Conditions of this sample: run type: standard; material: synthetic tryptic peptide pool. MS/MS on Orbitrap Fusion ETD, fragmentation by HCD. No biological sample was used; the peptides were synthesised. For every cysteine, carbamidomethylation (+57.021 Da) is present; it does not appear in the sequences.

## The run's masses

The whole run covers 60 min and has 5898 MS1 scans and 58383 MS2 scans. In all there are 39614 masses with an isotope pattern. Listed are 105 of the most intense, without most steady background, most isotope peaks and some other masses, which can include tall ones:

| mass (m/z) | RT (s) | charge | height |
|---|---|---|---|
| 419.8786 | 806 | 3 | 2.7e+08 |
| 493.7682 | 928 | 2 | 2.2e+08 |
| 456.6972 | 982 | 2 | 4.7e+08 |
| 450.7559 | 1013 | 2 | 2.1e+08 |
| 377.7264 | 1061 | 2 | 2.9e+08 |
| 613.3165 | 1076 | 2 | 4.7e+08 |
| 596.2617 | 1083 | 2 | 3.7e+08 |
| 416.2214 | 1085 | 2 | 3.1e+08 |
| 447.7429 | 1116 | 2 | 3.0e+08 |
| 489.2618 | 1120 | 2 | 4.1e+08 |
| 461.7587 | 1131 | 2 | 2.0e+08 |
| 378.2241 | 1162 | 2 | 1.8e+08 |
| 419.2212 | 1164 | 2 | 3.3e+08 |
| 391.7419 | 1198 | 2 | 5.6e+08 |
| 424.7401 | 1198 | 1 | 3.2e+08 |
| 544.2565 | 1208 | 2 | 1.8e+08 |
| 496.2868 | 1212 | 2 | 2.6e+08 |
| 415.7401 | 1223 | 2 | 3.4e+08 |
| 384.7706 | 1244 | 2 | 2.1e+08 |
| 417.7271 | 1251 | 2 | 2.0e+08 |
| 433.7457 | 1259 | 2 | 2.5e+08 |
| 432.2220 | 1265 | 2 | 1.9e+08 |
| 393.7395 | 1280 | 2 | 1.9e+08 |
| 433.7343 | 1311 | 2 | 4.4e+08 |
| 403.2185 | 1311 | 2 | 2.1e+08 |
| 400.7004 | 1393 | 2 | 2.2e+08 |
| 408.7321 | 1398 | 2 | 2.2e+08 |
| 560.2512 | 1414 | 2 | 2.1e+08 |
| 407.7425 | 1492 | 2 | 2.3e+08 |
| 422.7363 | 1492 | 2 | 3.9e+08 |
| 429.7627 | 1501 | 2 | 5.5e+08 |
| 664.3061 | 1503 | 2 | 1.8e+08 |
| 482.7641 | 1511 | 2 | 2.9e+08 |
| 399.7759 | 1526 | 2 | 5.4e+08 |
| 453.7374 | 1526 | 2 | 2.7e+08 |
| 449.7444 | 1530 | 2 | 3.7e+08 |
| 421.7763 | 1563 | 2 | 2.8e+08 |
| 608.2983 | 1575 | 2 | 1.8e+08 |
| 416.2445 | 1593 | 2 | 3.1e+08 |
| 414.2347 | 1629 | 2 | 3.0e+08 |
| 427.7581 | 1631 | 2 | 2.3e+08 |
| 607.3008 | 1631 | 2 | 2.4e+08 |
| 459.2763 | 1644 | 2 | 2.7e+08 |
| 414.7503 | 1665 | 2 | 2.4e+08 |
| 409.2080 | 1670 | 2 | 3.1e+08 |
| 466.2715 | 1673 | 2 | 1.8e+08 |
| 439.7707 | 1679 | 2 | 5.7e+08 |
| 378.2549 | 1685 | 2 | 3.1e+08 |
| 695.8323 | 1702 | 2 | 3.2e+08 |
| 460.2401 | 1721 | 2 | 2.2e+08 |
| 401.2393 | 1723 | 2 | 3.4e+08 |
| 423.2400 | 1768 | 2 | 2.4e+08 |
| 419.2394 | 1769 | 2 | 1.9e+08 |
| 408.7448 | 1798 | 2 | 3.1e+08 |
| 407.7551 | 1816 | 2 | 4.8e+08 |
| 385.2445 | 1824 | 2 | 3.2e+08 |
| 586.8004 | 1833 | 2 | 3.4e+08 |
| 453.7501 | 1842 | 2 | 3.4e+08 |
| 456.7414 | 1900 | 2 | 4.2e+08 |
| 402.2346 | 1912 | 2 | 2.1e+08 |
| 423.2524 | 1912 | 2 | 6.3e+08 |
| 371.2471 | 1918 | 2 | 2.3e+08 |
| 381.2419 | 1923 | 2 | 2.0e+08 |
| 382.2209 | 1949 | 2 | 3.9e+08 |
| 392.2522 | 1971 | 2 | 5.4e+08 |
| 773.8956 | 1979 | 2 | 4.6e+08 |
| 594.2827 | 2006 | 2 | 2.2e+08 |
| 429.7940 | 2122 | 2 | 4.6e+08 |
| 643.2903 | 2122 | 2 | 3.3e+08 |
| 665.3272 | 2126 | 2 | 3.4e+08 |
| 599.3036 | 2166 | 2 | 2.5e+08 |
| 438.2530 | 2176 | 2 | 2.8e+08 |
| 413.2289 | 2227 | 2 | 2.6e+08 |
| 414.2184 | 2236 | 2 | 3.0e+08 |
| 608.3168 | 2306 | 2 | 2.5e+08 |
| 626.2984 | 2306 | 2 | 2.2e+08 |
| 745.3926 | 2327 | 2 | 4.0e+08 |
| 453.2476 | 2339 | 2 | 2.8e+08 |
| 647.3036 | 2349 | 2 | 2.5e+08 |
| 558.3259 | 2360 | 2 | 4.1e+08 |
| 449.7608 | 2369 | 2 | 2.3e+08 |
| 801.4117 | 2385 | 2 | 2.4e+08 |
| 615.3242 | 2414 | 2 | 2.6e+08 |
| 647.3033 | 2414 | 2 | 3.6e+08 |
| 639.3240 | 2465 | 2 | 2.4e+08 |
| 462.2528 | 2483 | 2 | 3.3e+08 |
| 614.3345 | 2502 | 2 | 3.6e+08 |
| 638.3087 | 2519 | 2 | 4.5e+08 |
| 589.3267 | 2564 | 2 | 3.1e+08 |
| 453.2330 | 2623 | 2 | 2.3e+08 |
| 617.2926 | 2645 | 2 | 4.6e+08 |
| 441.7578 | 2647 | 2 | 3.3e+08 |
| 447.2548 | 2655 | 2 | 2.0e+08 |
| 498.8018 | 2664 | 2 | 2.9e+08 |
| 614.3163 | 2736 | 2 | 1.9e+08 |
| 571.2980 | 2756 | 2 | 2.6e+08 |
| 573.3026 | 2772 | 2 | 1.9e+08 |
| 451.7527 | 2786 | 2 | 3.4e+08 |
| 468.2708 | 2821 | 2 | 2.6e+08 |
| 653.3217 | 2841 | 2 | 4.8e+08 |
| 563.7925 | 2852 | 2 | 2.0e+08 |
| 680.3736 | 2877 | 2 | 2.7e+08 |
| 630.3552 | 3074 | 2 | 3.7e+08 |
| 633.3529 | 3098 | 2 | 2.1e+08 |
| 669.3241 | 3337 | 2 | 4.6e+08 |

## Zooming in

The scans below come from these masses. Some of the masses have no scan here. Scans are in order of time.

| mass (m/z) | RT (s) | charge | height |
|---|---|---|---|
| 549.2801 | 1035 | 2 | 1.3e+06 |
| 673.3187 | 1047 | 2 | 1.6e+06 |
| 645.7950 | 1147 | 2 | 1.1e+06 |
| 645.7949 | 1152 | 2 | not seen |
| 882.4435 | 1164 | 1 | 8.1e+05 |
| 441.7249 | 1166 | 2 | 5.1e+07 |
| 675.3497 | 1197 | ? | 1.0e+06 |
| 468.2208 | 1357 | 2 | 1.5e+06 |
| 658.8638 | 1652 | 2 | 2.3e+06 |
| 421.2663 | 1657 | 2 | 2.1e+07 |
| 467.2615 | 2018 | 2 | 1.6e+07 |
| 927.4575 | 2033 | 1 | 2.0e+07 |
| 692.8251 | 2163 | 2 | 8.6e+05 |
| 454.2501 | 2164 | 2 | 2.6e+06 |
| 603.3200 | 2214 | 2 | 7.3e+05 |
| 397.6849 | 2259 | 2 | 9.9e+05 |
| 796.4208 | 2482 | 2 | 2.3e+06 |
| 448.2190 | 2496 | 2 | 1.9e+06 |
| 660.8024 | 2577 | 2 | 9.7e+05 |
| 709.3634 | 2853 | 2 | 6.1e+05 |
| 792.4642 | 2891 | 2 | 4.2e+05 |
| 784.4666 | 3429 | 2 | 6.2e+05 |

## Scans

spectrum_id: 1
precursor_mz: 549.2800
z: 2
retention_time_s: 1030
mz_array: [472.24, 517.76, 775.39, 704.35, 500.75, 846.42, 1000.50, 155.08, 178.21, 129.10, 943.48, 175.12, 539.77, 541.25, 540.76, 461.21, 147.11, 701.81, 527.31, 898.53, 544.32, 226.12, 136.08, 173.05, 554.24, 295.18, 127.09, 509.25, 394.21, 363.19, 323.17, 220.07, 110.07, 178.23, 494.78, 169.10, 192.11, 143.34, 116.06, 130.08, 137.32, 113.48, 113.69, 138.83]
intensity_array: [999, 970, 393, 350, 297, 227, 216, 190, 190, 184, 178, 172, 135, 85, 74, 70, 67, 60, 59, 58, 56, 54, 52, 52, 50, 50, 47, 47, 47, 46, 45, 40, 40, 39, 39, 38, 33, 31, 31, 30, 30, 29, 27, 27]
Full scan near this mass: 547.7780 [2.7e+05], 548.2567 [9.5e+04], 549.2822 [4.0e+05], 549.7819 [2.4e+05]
Peptide candidates: {"PGPAACAQVAR": "99%"}
Peak labels: 127.09 a2, 155.08 b2, 169.10 internal-PA, 175.12 y1, 226.12 internal-GPA, 295.18 a4, 323.17 b4, 394.21 b5, 472.24 y9++, 500.75 y10++, 540.76 p-NH3++, 544.32 y5, 554.24 b6, 704.35 y6, 775.39 y7, 846.42 y8, 943.48 y9, 1000.50 y10

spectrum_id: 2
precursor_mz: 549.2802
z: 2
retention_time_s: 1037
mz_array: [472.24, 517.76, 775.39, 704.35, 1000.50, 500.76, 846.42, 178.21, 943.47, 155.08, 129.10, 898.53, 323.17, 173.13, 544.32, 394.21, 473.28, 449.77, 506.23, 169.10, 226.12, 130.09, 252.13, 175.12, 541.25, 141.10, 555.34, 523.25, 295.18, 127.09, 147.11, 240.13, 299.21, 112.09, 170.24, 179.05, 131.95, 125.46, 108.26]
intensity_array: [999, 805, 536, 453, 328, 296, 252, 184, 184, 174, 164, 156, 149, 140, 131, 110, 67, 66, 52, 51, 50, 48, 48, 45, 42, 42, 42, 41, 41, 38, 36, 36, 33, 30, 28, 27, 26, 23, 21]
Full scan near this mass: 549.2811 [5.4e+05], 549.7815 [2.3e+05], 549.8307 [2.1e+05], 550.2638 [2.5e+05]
The same precursor as scan 1 and at about the same time. Recurring here: scan 1's y5, y6, y7, y8, y9, y9++, y10 and y10++.
Peptide candidates: {"PGPAACAQVAR": "99%"}
Peak labels: 112.09 imm. R-NH3, 127.09 a2, 141.10 internal-PA-CO, 155.08 b2, 169.10 internal-PA, 175.12 y1, 226.12 internal-GPA, 240.13 internal-PAA, 252.13 b3, 295.18 a4, 323.17 b4, 394.21 b5, 472.24 y9++, 473.28 y4, 500.76 y10++, 544.32 y5, 704.35 y6, 775.39 y7, 846.42 y8, 943.47 y9, 1000.50 y10

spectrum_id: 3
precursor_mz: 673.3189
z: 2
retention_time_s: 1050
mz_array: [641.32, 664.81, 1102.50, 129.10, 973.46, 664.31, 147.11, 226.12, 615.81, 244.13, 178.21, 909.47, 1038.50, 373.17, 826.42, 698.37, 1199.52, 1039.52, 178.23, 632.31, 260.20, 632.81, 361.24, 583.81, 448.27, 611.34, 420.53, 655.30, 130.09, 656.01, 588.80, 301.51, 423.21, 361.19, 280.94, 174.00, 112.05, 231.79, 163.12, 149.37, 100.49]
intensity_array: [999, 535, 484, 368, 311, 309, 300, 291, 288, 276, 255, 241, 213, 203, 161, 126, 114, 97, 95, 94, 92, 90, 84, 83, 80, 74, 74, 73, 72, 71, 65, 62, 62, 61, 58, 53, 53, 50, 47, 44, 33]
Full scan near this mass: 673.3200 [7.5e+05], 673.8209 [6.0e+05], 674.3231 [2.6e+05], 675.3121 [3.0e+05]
Peptide candidates: {"DKEM[+15.9949]QSYSTLK": "99%"}
Peak labels: 129.10 y1-H2O, 130.09 y1-NH3, 147.11 y1, 226.12 b2-H2O, 244.13 b2, 260.20 y2, 361.24 y3, 373.17 b3, 448.27 y4, 583.81 y10-CH4SO++, 611.34 y5, 615.81 y10++, 641.32 p-CH4SO++, 664.31 p-H2O++, 664.81 p-NH3++, 698.37 y6, 826.42 y7, 909.47 y8-CH4SO, 973.46 y8, 1102.50 y9, 1199.52 b10

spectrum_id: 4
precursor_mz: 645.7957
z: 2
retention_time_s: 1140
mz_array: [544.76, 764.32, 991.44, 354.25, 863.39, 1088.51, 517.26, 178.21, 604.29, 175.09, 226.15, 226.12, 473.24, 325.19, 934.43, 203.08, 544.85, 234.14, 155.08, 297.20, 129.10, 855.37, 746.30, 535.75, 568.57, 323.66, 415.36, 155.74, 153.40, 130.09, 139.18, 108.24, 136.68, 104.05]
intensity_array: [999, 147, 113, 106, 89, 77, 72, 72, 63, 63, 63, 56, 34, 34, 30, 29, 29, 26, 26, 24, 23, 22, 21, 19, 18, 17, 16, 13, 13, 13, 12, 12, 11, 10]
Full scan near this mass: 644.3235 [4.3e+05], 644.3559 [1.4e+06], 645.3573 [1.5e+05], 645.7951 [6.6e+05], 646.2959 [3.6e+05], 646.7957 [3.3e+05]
Peptide candidates: {"MAPGAVCSPGESK": "99%"}
Peak labels: 104.05 imm. M, 129.10 y1-H2O, 130.09 y1-NH3, 155.08 internal-PG, 175.09 a2, 203.08 b2, 226.12 internal-APG, 234.14 y2, 325.19 internal-PGAV, 517.26 y5, 535.75 y11-H2O++, 544.76 y11++, 604.29 y6, 764.32 y7, 863.39 y8, 934.43 y9, 991.44 y10, 1088.51 y11

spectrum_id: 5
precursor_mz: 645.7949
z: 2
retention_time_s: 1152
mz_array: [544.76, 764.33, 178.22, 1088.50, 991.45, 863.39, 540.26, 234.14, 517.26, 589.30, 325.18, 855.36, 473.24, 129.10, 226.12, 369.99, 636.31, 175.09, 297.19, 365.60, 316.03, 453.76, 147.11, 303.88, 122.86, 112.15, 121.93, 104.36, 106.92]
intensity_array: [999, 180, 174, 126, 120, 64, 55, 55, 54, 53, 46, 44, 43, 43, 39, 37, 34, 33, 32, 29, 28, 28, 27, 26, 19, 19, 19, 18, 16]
The same precursor as scan 4 and at about the same time. The peaks in common include scan 4's y2, y5, y7, y8, y10, y11 and y11++.
Peptide candidates: {"MAPGAVCSPGESK": "99%"}
Peak labels: 129.10 y1-H2O, 147.11 y1, 175.09 a2, 226.12 internal-APG, 234.14 y2, 325.18 internal-PGAV, 517.26 y5, 544.76 y11++, 764.33 y7, 863.39 y8, 991.45 y10, 1088.50 y11

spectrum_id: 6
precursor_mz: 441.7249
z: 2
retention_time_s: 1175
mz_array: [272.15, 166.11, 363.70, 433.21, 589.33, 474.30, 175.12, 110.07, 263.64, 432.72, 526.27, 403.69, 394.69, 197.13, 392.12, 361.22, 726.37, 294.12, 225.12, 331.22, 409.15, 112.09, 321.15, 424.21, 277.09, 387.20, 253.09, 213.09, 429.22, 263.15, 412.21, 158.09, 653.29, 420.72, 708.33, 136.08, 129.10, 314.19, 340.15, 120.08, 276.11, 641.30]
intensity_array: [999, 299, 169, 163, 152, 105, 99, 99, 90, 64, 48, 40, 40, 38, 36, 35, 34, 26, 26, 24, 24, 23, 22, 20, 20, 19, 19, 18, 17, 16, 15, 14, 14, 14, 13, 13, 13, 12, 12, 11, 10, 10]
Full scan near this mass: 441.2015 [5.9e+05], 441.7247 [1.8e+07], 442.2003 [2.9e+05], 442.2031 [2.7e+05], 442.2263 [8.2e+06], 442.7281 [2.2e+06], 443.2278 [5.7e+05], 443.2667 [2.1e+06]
Peptide candidates: {"[+42.0106]-NHDLSVR": "90%"}
Peak labels: 110.07 imm. H, 112.09 imm. R-NH3, 158.09 y1-NH3, 175.12 y1, 276.11 b2-H2O, 277.09 b2-NH3, 294.12 b2, 361.22 y3, 363.70 y6++, 392.12 b3-NH3, 409.15 b3, 432.72 p-H2O++, 433.21 p-NH3++, 474.30 y4, 589.33 y5, 708.33 b6

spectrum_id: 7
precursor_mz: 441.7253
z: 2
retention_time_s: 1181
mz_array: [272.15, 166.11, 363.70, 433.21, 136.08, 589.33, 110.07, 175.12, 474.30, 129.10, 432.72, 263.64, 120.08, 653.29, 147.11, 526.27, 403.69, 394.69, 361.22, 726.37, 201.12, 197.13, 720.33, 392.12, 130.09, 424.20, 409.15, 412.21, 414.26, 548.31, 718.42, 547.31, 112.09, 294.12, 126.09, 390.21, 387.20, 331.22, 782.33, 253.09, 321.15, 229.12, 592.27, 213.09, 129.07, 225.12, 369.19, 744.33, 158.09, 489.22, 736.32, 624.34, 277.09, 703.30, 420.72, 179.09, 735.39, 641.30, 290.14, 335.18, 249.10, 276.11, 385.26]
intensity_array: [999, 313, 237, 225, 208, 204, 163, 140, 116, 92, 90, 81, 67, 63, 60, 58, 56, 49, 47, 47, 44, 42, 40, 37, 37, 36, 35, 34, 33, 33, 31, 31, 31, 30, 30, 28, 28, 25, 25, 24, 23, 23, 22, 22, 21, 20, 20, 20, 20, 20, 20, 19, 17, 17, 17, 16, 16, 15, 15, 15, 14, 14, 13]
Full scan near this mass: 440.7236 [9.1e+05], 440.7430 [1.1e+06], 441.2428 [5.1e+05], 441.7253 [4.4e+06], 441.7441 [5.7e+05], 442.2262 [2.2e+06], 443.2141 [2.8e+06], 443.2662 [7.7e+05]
Same precursor as scan 6 and at about the same time. Recurring here: scan 6's b2, b3, y1, y3, y4, y5 and y6++.
Peptide candidates: {"[+42.0106]-NHDLSVR": "90%"}
Peak labels: 110.07 imm. H, 112.09 imm. R-NH3, 129.07 a1, 158.09 y1-NH3, 175.12 y1, 276.11 b2-H2O, 277.09 b2-NH3, 294.12 b2, 361.22 y3, 363.70 y6++, 392.12 b3-NH3, 409.15 b3, 432.72 p-H2O++, 433.21 p-NH3++, 474.30 y4, 589.33 y5

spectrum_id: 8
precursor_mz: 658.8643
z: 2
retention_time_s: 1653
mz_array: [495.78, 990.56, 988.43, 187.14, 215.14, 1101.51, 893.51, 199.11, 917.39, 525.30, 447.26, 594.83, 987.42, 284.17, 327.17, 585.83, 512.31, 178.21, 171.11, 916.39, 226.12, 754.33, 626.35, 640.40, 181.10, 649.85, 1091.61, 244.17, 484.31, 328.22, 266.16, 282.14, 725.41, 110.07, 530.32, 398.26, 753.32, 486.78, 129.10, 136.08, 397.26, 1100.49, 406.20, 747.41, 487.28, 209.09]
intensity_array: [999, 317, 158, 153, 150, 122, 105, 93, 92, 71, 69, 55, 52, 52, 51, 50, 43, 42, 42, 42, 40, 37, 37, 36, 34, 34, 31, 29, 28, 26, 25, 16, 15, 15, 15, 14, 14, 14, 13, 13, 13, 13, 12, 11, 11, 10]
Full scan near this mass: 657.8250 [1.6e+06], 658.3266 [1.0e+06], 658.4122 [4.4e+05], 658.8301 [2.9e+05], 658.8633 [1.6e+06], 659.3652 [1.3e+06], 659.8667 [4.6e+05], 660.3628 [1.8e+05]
Peptide candidates: {"GAPTPPAVTPPSPK": "99%"}
Peak labels: 129.10 y1-H2O, 171.11 internal-AV, 181.10 internal-PT-H2O, 199.11 internal-PT, 226.12 b3, 244.17 y2, 282.14 internal-PPS, 327.17 b4, 406.20 b5-H2O, 447.26 y9++, 486.78 y10-H2O++, 487.28 y10-NH3++, 495.78 y10++, 525.30 y5, 585.83 y12-H2O++, 594.83 y12++, 626.35 y6, 649.85 p-H2O++, 725.41 y7, 893.51 y9, 990.56 y10, 1091.61 y11

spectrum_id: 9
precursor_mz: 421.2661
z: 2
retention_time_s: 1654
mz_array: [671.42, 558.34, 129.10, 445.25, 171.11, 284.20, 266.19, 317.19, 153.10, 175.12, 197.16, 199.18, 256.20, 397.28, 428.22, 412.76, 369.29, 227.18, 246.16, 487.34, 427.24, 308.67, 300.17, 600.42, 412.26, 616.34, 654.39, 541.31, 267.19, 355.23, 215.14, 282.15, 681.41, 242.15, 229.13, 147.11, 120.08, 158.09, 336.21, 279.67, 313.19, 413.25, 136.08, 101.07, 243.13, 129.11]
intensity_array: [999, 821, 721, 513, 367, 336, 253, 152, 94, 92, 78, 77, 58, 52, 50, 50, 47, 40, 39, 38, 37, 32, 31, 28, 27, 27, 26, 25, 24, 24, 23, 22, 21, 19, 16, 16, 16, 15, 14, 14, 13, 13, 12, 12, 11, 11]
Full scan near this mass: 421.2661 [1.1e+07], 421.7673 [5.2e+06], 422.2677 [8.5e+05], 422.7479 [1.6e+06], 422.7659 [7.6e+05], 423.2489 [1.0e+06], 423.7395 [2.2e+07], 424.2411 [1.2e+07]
Peptide candidates: {"[+42.0106]-KLLQAAR": "90%"}
Peak labels: 101.07 imm. Q, 158.09 y1-NH3, 171.11 b1, 175.12 y1, 199.18 internal-LL-CO, 227.18 internal-LL, 229.13 y2-NH3, 242.15 internal-LQ, 246.16 y2, 256.20 a2, 266.19 b2-H2O, 279.67 y5++, 284.20 b2, 300.17 y3-NH3, 313.19 internal-LQA, 317.19 y3, 336.21 y6++, 355.23 internal-LLQ, 369.29 a3, 397.28 b3, 412.26 p-H2O++, 427.24 y4-H2O, 428.22 y4-NH3, 445.25 y4, 541.31 y5-NH3, 558.34 y5, 654.39 y6-NH3, 671.42 y6

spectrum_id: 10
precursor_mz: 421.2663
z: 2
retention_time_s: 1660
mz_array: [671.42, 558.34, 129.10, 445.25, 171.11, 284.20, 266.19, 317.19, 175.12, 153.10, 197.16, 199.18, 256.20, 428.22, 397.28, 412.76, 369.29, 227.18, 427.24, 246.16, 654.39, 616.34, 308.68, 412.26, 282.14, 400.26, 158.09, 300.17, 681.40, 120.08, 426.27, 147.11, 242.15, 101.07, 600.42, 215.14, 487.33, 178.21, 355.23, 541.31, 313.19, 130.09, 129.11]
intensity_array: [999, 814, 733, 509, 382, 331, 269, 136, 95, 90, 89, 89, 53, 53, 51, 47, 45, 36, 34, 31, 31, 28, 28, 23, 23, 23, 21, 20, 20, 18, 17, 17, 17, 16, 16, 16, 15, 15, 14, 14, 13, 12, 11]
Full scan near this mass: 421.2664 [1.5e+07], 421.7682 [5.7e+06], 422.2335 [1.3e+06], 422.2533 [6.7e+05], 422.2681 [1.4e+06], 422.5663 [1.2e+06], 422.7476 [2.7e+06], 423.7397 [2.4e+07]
The same precursor as scan 9 and at about the same time. The peaks in common include scan 9's b2, b3, y1, y2, y3, y4, y5 and y6.
Peptide candidates: {"[+42.0106]-KLLQAAR": "90%"}
Peak labels: 101.07 imm. Q, 158.09 y1-NH3, 171.11 b1, 175.12 y1, 199.18 internal-LL-CO, 227.18 internal-LL, 242.15 internal-LQ, 246.16 y2, 256.20 a2, 266.19 b2-H2O, 284.20 b2, 300.17 y3-NH3, 313.19 internal-LQA, 317.19 y3, 355.23 internal-LLQ, 369.29 a3, 397.28 b3, 412.26 p-H2O++, 426.27 internal-LLQA, 427.24 y4-H2O, 428.22 y4-NH3, 445.25 y4, 541.31 y5-NH3, 558.34 y5, 654.39 y6-NH3, 671.42 y6

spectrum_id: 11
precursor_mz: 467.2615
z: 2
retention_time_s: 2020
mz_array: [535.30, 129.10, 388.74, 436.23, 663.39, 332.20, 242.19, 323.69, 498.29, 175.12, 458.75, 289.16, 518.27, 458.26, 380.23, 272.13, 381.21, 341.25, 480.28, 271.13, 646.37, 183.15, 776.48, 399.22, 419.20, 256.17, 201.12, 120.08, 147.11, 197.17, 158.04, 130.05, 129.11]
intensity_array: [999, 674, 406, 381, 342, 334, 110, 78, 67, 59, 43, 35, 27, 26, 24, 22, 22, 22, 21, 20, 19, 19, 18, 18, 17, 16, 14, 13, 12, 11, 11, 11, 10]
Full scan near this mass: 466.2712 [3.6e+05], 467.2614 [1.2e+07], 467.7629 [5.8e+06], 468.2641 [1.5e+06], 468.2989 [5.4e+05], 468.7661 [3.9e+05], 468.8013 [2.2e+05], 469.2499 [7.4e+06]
Peptide candidates: {"[+42.0106]-DIKVFNR": "90%"}
Peak labels: 120.08 imm. F, 129.11 imm. R, 130.05 a1, 158.04 b1, 175.12 y1, 242.19 internal-IK, 271.13 b2, 272.13 y2-NH3, 289.16 y2, 323.69 y5-NH3++, 332.20 y5++, 341.25 internal-IKV, 380.23 y6-NH3++, 381.21 b3-H2O, 388.74 y6++, 399.22 b3, 419.20 y3-NH3, 436.23 y3, 458.26 p-H2O++, 458.75 p-NH3++, 480.28 b4-H2O, 498.29 b4, 518.27 y4-NH3, 535.30 y4, 646.37 y5-NH3, 663.39 y5, 776.48 y6

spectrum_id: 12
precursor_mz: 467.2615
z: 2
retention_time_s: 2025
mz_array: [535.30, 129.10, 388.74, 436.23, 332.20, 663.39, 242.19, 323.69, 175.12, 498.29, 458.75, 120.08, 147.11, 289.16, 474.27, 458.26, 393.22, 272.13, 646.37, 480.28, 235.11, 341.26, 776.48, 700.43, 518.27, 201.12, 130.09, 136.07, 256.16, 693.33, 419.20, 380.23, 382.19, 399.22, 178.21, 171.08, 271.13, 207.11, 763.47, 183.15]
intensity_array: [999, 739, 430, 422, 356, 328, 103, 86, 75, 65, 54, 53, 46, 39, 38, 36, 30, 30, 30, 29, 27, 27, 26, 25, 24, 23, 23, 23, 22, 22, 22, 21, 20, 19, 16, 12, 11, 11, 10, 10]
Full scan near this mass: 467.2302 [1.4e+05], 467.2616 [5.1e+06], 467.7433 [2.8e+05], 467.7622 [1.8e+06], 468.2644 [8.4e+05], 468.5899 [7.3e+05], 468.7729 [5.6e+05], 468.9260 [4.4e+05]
The same precursor as scan 11 and at about the same time. Recurring here: scan 11's y1, y2, y3, y4, y5, y5++, y6 and y6++.
Peptide candidates: {"[+42.0106]-DIKVFNR": "85%"}
Peak labels: 120.08 imm. F, 175.12 y1, 242.19 internal-IK, 271.13 b2, 272.13 y2-NH3, 289.16 y2, 323.69 y5-NH3++, 332.20 y5++, 341.26 internal-IKV, 380.23 y6-NH3++, 388.74 y6++, 399.22 b3, 419.20 y3-NH3, 436.23 y3, 458.26 p-H2O++, 458.75 p-NH3++, 480.28 b4-H2O, 498.29 b4, 518.27 y4-NH3, 535.30 y4, 646.37 y5-NH3, 663.39 y5, 776.48 y6

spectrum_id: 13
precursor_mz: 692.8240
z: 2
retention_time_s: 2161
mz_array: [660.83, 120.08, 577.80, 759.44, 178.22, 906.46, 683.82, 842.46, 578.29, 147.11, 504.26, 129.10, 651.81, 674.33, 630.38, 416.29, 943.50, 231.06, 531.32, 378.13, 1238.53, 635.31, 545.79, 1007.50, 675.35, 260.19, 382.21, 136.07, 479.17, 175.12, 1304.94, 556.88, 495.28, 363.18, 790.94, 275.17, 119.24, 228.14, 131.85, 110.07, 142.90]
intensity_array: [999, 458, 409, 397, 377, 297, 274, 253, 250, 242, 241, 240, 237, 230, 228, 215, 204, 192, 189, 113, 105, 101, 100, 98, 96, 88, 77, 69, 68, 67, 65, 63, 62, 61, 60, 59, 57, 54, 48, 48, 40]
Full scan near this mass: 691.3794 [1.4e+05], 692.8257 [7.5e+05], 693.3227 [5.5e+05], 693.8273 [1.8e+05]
Peptide candidates: {"DDFTM[+15.9949]EVDRLK": "99%"}
Peak labels: 120.08 imm. F, 129.10 y1-H2O, 147.11 y1, 231.06 b2, 260.19 y2, 378.13 b3, 416.29 y3, 479.17 b4, 504.26 y8++, 531.32 y4, 545.79 y9-CH4SO++, 577.80 y9++, 630.38 y5, 635.31 y10++, 683.82 p-H2O++, 759.44 y6, 906.46 y7, 1007.50 y8, 1238.53 b10

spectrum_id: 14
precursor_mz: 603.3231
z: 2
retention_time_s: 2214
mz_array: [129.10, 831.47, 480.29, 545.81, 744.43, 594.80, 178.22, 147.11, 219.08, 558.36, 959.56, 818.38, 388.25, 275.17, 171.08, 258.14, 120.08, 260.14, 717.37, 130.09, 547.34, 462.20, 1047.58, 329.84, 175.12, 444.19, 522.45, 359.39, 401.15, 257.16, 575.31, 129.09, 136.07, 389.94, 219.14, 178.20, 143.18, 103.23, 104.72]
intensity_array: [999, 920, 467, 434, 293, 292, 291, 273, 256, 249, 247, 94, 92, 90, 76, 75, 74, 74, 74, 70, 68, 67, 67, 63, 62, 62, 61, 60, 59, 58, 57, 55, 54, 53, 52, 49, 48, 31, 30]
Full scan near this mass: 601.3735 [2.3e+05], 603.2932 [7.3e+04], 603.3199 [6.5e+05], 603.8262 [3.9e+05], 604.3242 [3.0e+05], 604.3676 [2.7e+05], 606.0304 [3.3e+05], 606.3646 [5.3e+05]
Peptide candidates: {"DMKSWGLLQK": "99%"}
Peak labels: 129.10 y1-H2O, 130.09 y1-NH3, 147.11 y1, 219.08 a2, 258.14 y2-NH3, 260.14 internal-MK, 275.17 y2, 388.25 y3, 444.19 b4-H2O, 462.20 b4, 480.29 y8++, 545.81 y9++, 558.36 y5, 594.80 p-NH3++, 744.43 y6, 818.38 b7, 831.47 y7, 959.56 y8

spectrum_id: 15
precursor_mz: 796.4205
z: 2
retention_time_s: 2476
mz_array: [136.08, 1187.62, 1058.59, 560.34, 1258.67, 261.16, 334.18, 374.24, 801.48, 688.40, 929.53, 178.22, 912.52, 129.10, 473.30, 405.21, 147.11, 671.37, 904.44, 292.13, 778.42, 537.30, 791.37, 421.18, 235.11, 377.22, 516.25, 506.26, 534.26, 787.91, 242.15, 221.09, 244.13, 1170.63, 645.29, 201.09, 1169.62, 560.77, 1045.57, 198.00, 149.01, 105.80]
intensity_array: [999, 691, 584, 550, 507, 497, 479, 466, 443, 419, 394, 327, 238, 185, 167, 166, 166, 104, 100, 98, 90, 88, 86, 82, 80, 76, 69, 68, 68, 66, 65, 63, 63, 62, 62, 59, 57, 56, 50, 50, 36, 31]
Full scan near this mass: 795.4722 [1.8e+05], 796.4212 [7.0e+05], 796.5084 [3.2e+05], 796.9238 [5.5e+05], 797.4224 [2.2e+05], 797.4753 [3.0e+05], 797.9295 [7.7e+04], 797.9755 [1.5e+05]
Peptide candidates: {"LGYAEEQIQSVLNK": "99%"}
Peak labels: 129.10 y1-H2O, 136.08 imm. Y, 147.11 y1, 201.09 internal-AE, 221.09 internal-GY, 235.11 internal-YA, 242.15 internal-QI, 244.13 y2-NH3, 261.16 y2, 292.13 internal-GYA, 334.18 b3, 374.24 y3, 377.22 a4, 405.21 b4, 421.18 internal-GYAE, 473.30 y4, 506.26 a5, 516.25 b5-H2O, 534.26 b5, 560.34 y5, 645.29 b6-H2O, 671.37 y6-NH3, 688.40 y6, 787.91 p-NH3++, 791.37 b7, 801.48 y7, 904.44 b8, 912.52 y8-NH3, 929.53 y8, 1058.59 y9, 1169.62 y10-H2O, 1170.63 y10-H2O isotope, 1187.62 y10, 1258.67 y11

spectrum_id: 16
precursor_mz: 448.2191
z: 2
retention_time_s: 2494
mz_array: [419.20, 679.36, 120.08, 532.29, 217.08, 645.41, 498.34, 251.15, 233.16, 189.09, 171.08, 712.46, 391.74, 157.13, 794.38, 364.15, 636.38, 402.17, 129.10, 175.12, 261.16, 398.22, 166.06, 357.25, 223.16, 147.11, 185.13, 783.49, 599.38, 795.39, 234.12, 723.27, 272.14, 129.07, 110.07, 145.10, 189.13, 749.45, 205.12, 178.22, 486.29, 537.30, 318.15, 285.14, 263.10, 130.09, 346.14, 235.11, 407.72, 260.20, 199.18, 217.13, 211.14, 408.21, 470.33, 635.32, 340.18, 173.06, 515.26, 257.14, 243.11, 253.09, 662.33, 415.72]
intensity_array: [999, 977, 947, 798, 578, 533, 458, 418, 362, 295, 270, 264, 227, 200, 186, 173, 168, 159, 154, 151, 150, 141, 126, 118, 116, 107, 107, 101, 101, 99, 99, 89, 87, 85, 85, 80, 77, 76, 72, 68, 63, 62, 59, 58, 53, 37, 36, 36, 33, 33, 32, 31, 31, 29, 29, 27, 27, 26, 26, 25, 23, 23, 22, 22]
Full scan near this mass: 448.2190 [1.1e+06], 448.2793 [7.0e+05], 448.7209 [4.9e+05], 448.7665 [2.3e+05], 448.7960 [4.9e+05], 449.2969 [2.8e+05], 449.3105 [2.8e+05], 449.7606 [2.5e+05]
Peptide candidates: {"TDFLFD[-18.0106]R": "90%"}
Peak labels: 120.08 imm. F, 175.12 y1, 189.09 a2, 217.08 b2, 233.16 internal-FL-CO, 235.11 internal-DF-CO, 261.16 internal-FL, 263.10 internal-DF, 272.14 y2, 340.18 y5++, 346.14 b3-H2O, 364.15 b3, 402.17 y3-NH3, 419.20 y3, 515.26 y4-NH3, 532.29 y4, 662.33 y5-NH3, 679.36 y5, 794.38 y6

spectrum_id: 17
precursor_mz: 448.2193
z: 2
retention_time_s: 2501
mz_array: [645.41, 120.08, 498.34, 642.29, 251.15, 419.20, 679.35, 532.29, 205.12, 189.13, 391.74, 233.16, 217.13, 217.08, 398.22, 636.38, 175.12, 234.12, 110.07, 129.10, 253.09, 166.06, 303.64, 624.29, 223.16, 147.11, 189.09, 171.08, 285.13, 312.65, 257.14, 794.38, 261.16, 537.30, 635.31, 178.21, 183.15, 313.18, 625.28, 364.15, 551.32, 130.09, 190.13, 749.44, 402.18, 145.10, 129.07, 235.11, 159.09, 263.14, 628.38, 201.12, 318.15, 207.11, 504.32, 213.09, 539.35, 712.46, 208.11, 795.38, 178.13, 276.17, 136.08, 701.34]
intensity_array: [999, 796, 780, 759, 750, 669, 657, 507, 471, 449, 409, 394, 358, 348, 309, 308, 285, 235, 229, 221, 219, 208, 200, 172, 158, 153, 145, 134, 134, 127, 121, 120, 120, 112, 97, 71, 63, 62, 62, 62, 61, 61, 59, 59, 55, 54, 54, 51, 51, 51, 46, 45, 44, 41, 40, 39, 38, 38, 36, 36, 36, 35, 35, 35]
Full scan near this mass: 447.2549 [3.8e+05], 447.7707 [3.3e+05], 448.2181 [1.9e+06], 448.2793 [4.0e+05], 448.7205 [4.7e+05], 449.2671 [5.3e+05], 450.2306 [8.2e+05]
The same precursor as scan 16 and at about the same time. Recurring here: scan 16's b2, b3, y1, y3, y4, y5 and y6.
Peptide candidates: {"TDFLFD[-18.0106]R": "90%"}
Peak labels: 120.08 imm. F, 175.12 y1, 189.09 a2, 217.08 b2, 364.15 b3, 402.18 y3-NH3, 419.20 y3, 532.29 y4, 679.35 y5, 794.38 y6

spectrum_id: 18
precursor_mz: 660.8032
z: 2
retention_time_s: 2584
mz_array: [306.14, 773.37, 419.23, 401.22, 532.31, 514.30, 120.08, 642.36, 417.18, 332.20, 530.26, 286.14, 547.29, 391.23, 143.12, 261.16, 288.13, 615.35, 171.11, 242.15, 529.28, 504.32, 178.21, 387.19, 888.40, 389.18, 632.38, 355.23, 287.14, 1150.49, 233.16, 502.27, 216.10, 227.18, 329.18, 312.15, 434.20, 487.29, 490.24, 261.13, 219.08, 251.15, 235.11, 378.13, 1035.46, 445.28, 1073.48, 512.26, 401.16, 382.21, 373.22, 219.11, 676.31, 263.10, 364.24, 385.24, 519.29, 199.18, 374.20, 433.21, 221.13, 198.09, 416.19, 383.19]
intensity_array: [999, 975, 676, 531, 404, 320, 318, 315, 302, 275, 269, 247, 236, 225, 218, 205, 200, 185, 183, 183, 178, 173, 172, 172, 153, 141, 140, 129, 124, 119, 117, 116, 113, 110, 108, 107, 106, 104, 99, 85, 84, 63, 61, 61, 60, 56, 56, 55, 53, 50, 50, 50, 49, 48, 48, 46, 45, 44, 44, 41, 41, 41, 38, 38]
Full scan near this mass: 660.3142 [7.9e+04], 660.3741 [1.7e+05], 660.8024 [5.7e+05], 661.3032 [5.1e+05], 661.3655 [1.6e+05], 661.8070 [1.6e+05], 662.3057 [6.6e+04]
Peptide candidates: {"GLDFDPWSNNR": "99%"}
Peak labels: 120.08 imm. F, 143.12 a2, 171.11 b2, 286.14 b3, 378.13 internal-DFD, 387.19 y6++, 433.21 b4, 490.24 y4, 676.31 y5, 773.37 y6, 888.40 y7, 1035.46 y8, 1150.49 y9

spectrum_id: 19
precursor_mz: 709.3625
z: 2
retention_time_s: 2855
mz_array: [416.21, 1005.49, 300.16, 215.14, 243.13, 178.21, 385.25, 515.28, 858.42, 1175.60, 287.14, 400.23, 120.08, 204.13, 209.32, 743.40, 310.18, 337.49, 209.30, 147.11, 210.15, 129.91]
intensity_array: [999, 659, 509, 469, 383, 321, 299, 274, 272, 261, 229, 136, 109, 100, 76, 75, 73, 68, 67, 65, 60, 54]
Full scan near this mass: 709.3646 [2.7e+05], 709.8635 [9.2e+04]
Peptide candidates: {"LEGIFDDIVPDGK": "99%"}
Peak labels: 120.08 imm. F, 147.11 y1, 204.13 y2, 215.14 a2, 243.13 b2, 300.16 b3, 416.21 y4, 515.28 y5, 743.40 y7, 858.42 y8, 1005.49 y9, 1175.60 y11

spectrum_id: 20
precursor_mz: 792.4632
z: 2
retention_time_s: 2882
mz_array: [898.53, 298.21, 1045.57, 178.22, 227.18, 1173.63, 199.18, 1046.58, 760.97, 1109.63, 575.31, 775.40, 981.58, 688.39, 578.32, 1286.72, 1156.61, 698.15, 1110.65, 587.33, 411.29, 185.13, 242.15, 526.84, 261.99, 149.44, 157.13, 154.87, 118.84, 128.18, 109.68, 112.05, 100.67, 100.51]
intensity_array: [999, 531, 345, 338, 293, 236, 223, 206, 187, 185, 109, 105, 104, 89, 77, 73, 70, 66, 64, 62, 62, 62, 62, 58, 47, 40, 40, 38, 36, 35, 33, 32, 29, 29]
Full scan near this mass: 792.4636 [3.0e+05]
Peptide candidates: {"LIALQM[+15.9949]PLLTEGIR": "99%"}
Peak labels: 157.13 internal-IA-CO, 185.13 internal-IA, 199.18 a2, 227.18 b2, 242.15 internal-LQ, 298.21 b3, 411.29 b4, 575.31 y5, 578.32 y10-H2O++, 587.33 y10++, 688.39 y6, 898.53 y8, 981.58 y9-CH4SO, 1045.57 y9, 1109.63 y10-CH4SO, 1110.65 b10, 1156.61 y10-NH3, 1173.63 y10, 1286.72 y11

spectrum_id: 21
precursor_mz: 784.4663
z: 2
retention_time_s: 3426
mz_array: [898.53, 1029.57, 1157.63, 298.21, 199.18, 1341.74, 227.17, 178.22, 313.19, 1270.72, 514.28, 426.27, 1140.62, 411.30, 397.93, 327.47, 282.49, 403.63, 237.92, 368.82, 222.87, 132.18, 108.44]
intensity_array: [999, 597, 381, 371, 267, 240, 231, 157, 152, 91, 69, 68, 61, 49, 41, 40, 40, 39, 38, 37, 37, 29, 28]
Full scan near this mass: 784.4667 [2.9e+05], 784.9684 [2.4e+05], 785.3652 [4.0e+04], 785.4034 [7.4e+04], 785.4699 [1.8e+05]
Compared with scan 20, the neutral mass is about 15.99 Da lighter. Shared peaks include scan 20's b2, b3, b4 and y8. Moved by the same mass: that scan's y9 to 1029.57, y10 to 1157.63, y11 to 1270.72.
Peptide candidates: {"LIALQMPLLTEGIR": "90%"}
Peak labels: 199.18 a2, 227.17 b2, 298.21 b3, 313.19 internal-ALQ, 411.30 b4, 426.27 internal-IALQ, 898.53 y8, 1029.57 y9, 1140.62 y10-NH3, 1157.63 y10, 1270.72 y11, 1341.74 y12

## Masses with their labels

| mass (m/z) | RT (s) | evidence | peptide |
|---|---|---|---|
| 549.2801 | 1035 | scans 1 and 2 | PGPAACAQVAR |
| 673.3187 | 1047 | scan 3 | DKEM[+15.9949]QSYSTLK |
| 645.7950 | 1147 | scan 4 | MAPGAVCSPGESK |
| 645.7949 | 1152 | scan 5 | MAPGAVCSPGESK |
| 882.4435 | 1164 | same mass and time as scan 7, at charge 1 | [+42.0106]-NHDLSVR |
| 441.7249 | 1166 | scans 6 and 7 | [+42.0106]-NHDLSVR |
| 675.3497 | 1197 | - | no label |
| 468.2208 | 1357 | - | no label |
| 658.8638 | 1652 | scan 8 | GAPTPPAVTPPSPK |
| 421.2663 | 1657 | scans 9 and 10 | [+42.0106]-KLLQAAR |
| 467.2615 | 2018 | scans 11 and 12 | [+42.0106]-DIKVFNR |
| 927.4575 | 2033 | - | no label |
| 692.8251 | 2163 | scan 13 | DDFTM[+15.9949]EVDRLK |
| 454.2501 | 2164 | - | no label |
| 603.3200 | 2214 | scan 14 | DMKSWGLLQK |
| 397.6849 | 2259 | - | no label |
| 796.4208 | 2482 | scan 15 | LGYAEEQIQSVLNK |
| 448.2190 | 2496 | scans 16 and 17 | TDFLFD[-18.0106]R |
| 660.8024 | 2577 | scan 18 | GLDFDPWSNNR |
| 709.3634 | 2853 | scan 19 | LEGIFDDIVPDGK |
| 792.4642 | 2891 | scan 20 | LIALQM[+15.9949]PLLTEGIR |
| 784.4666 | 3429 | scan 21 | LIALQMPLLTEGIR |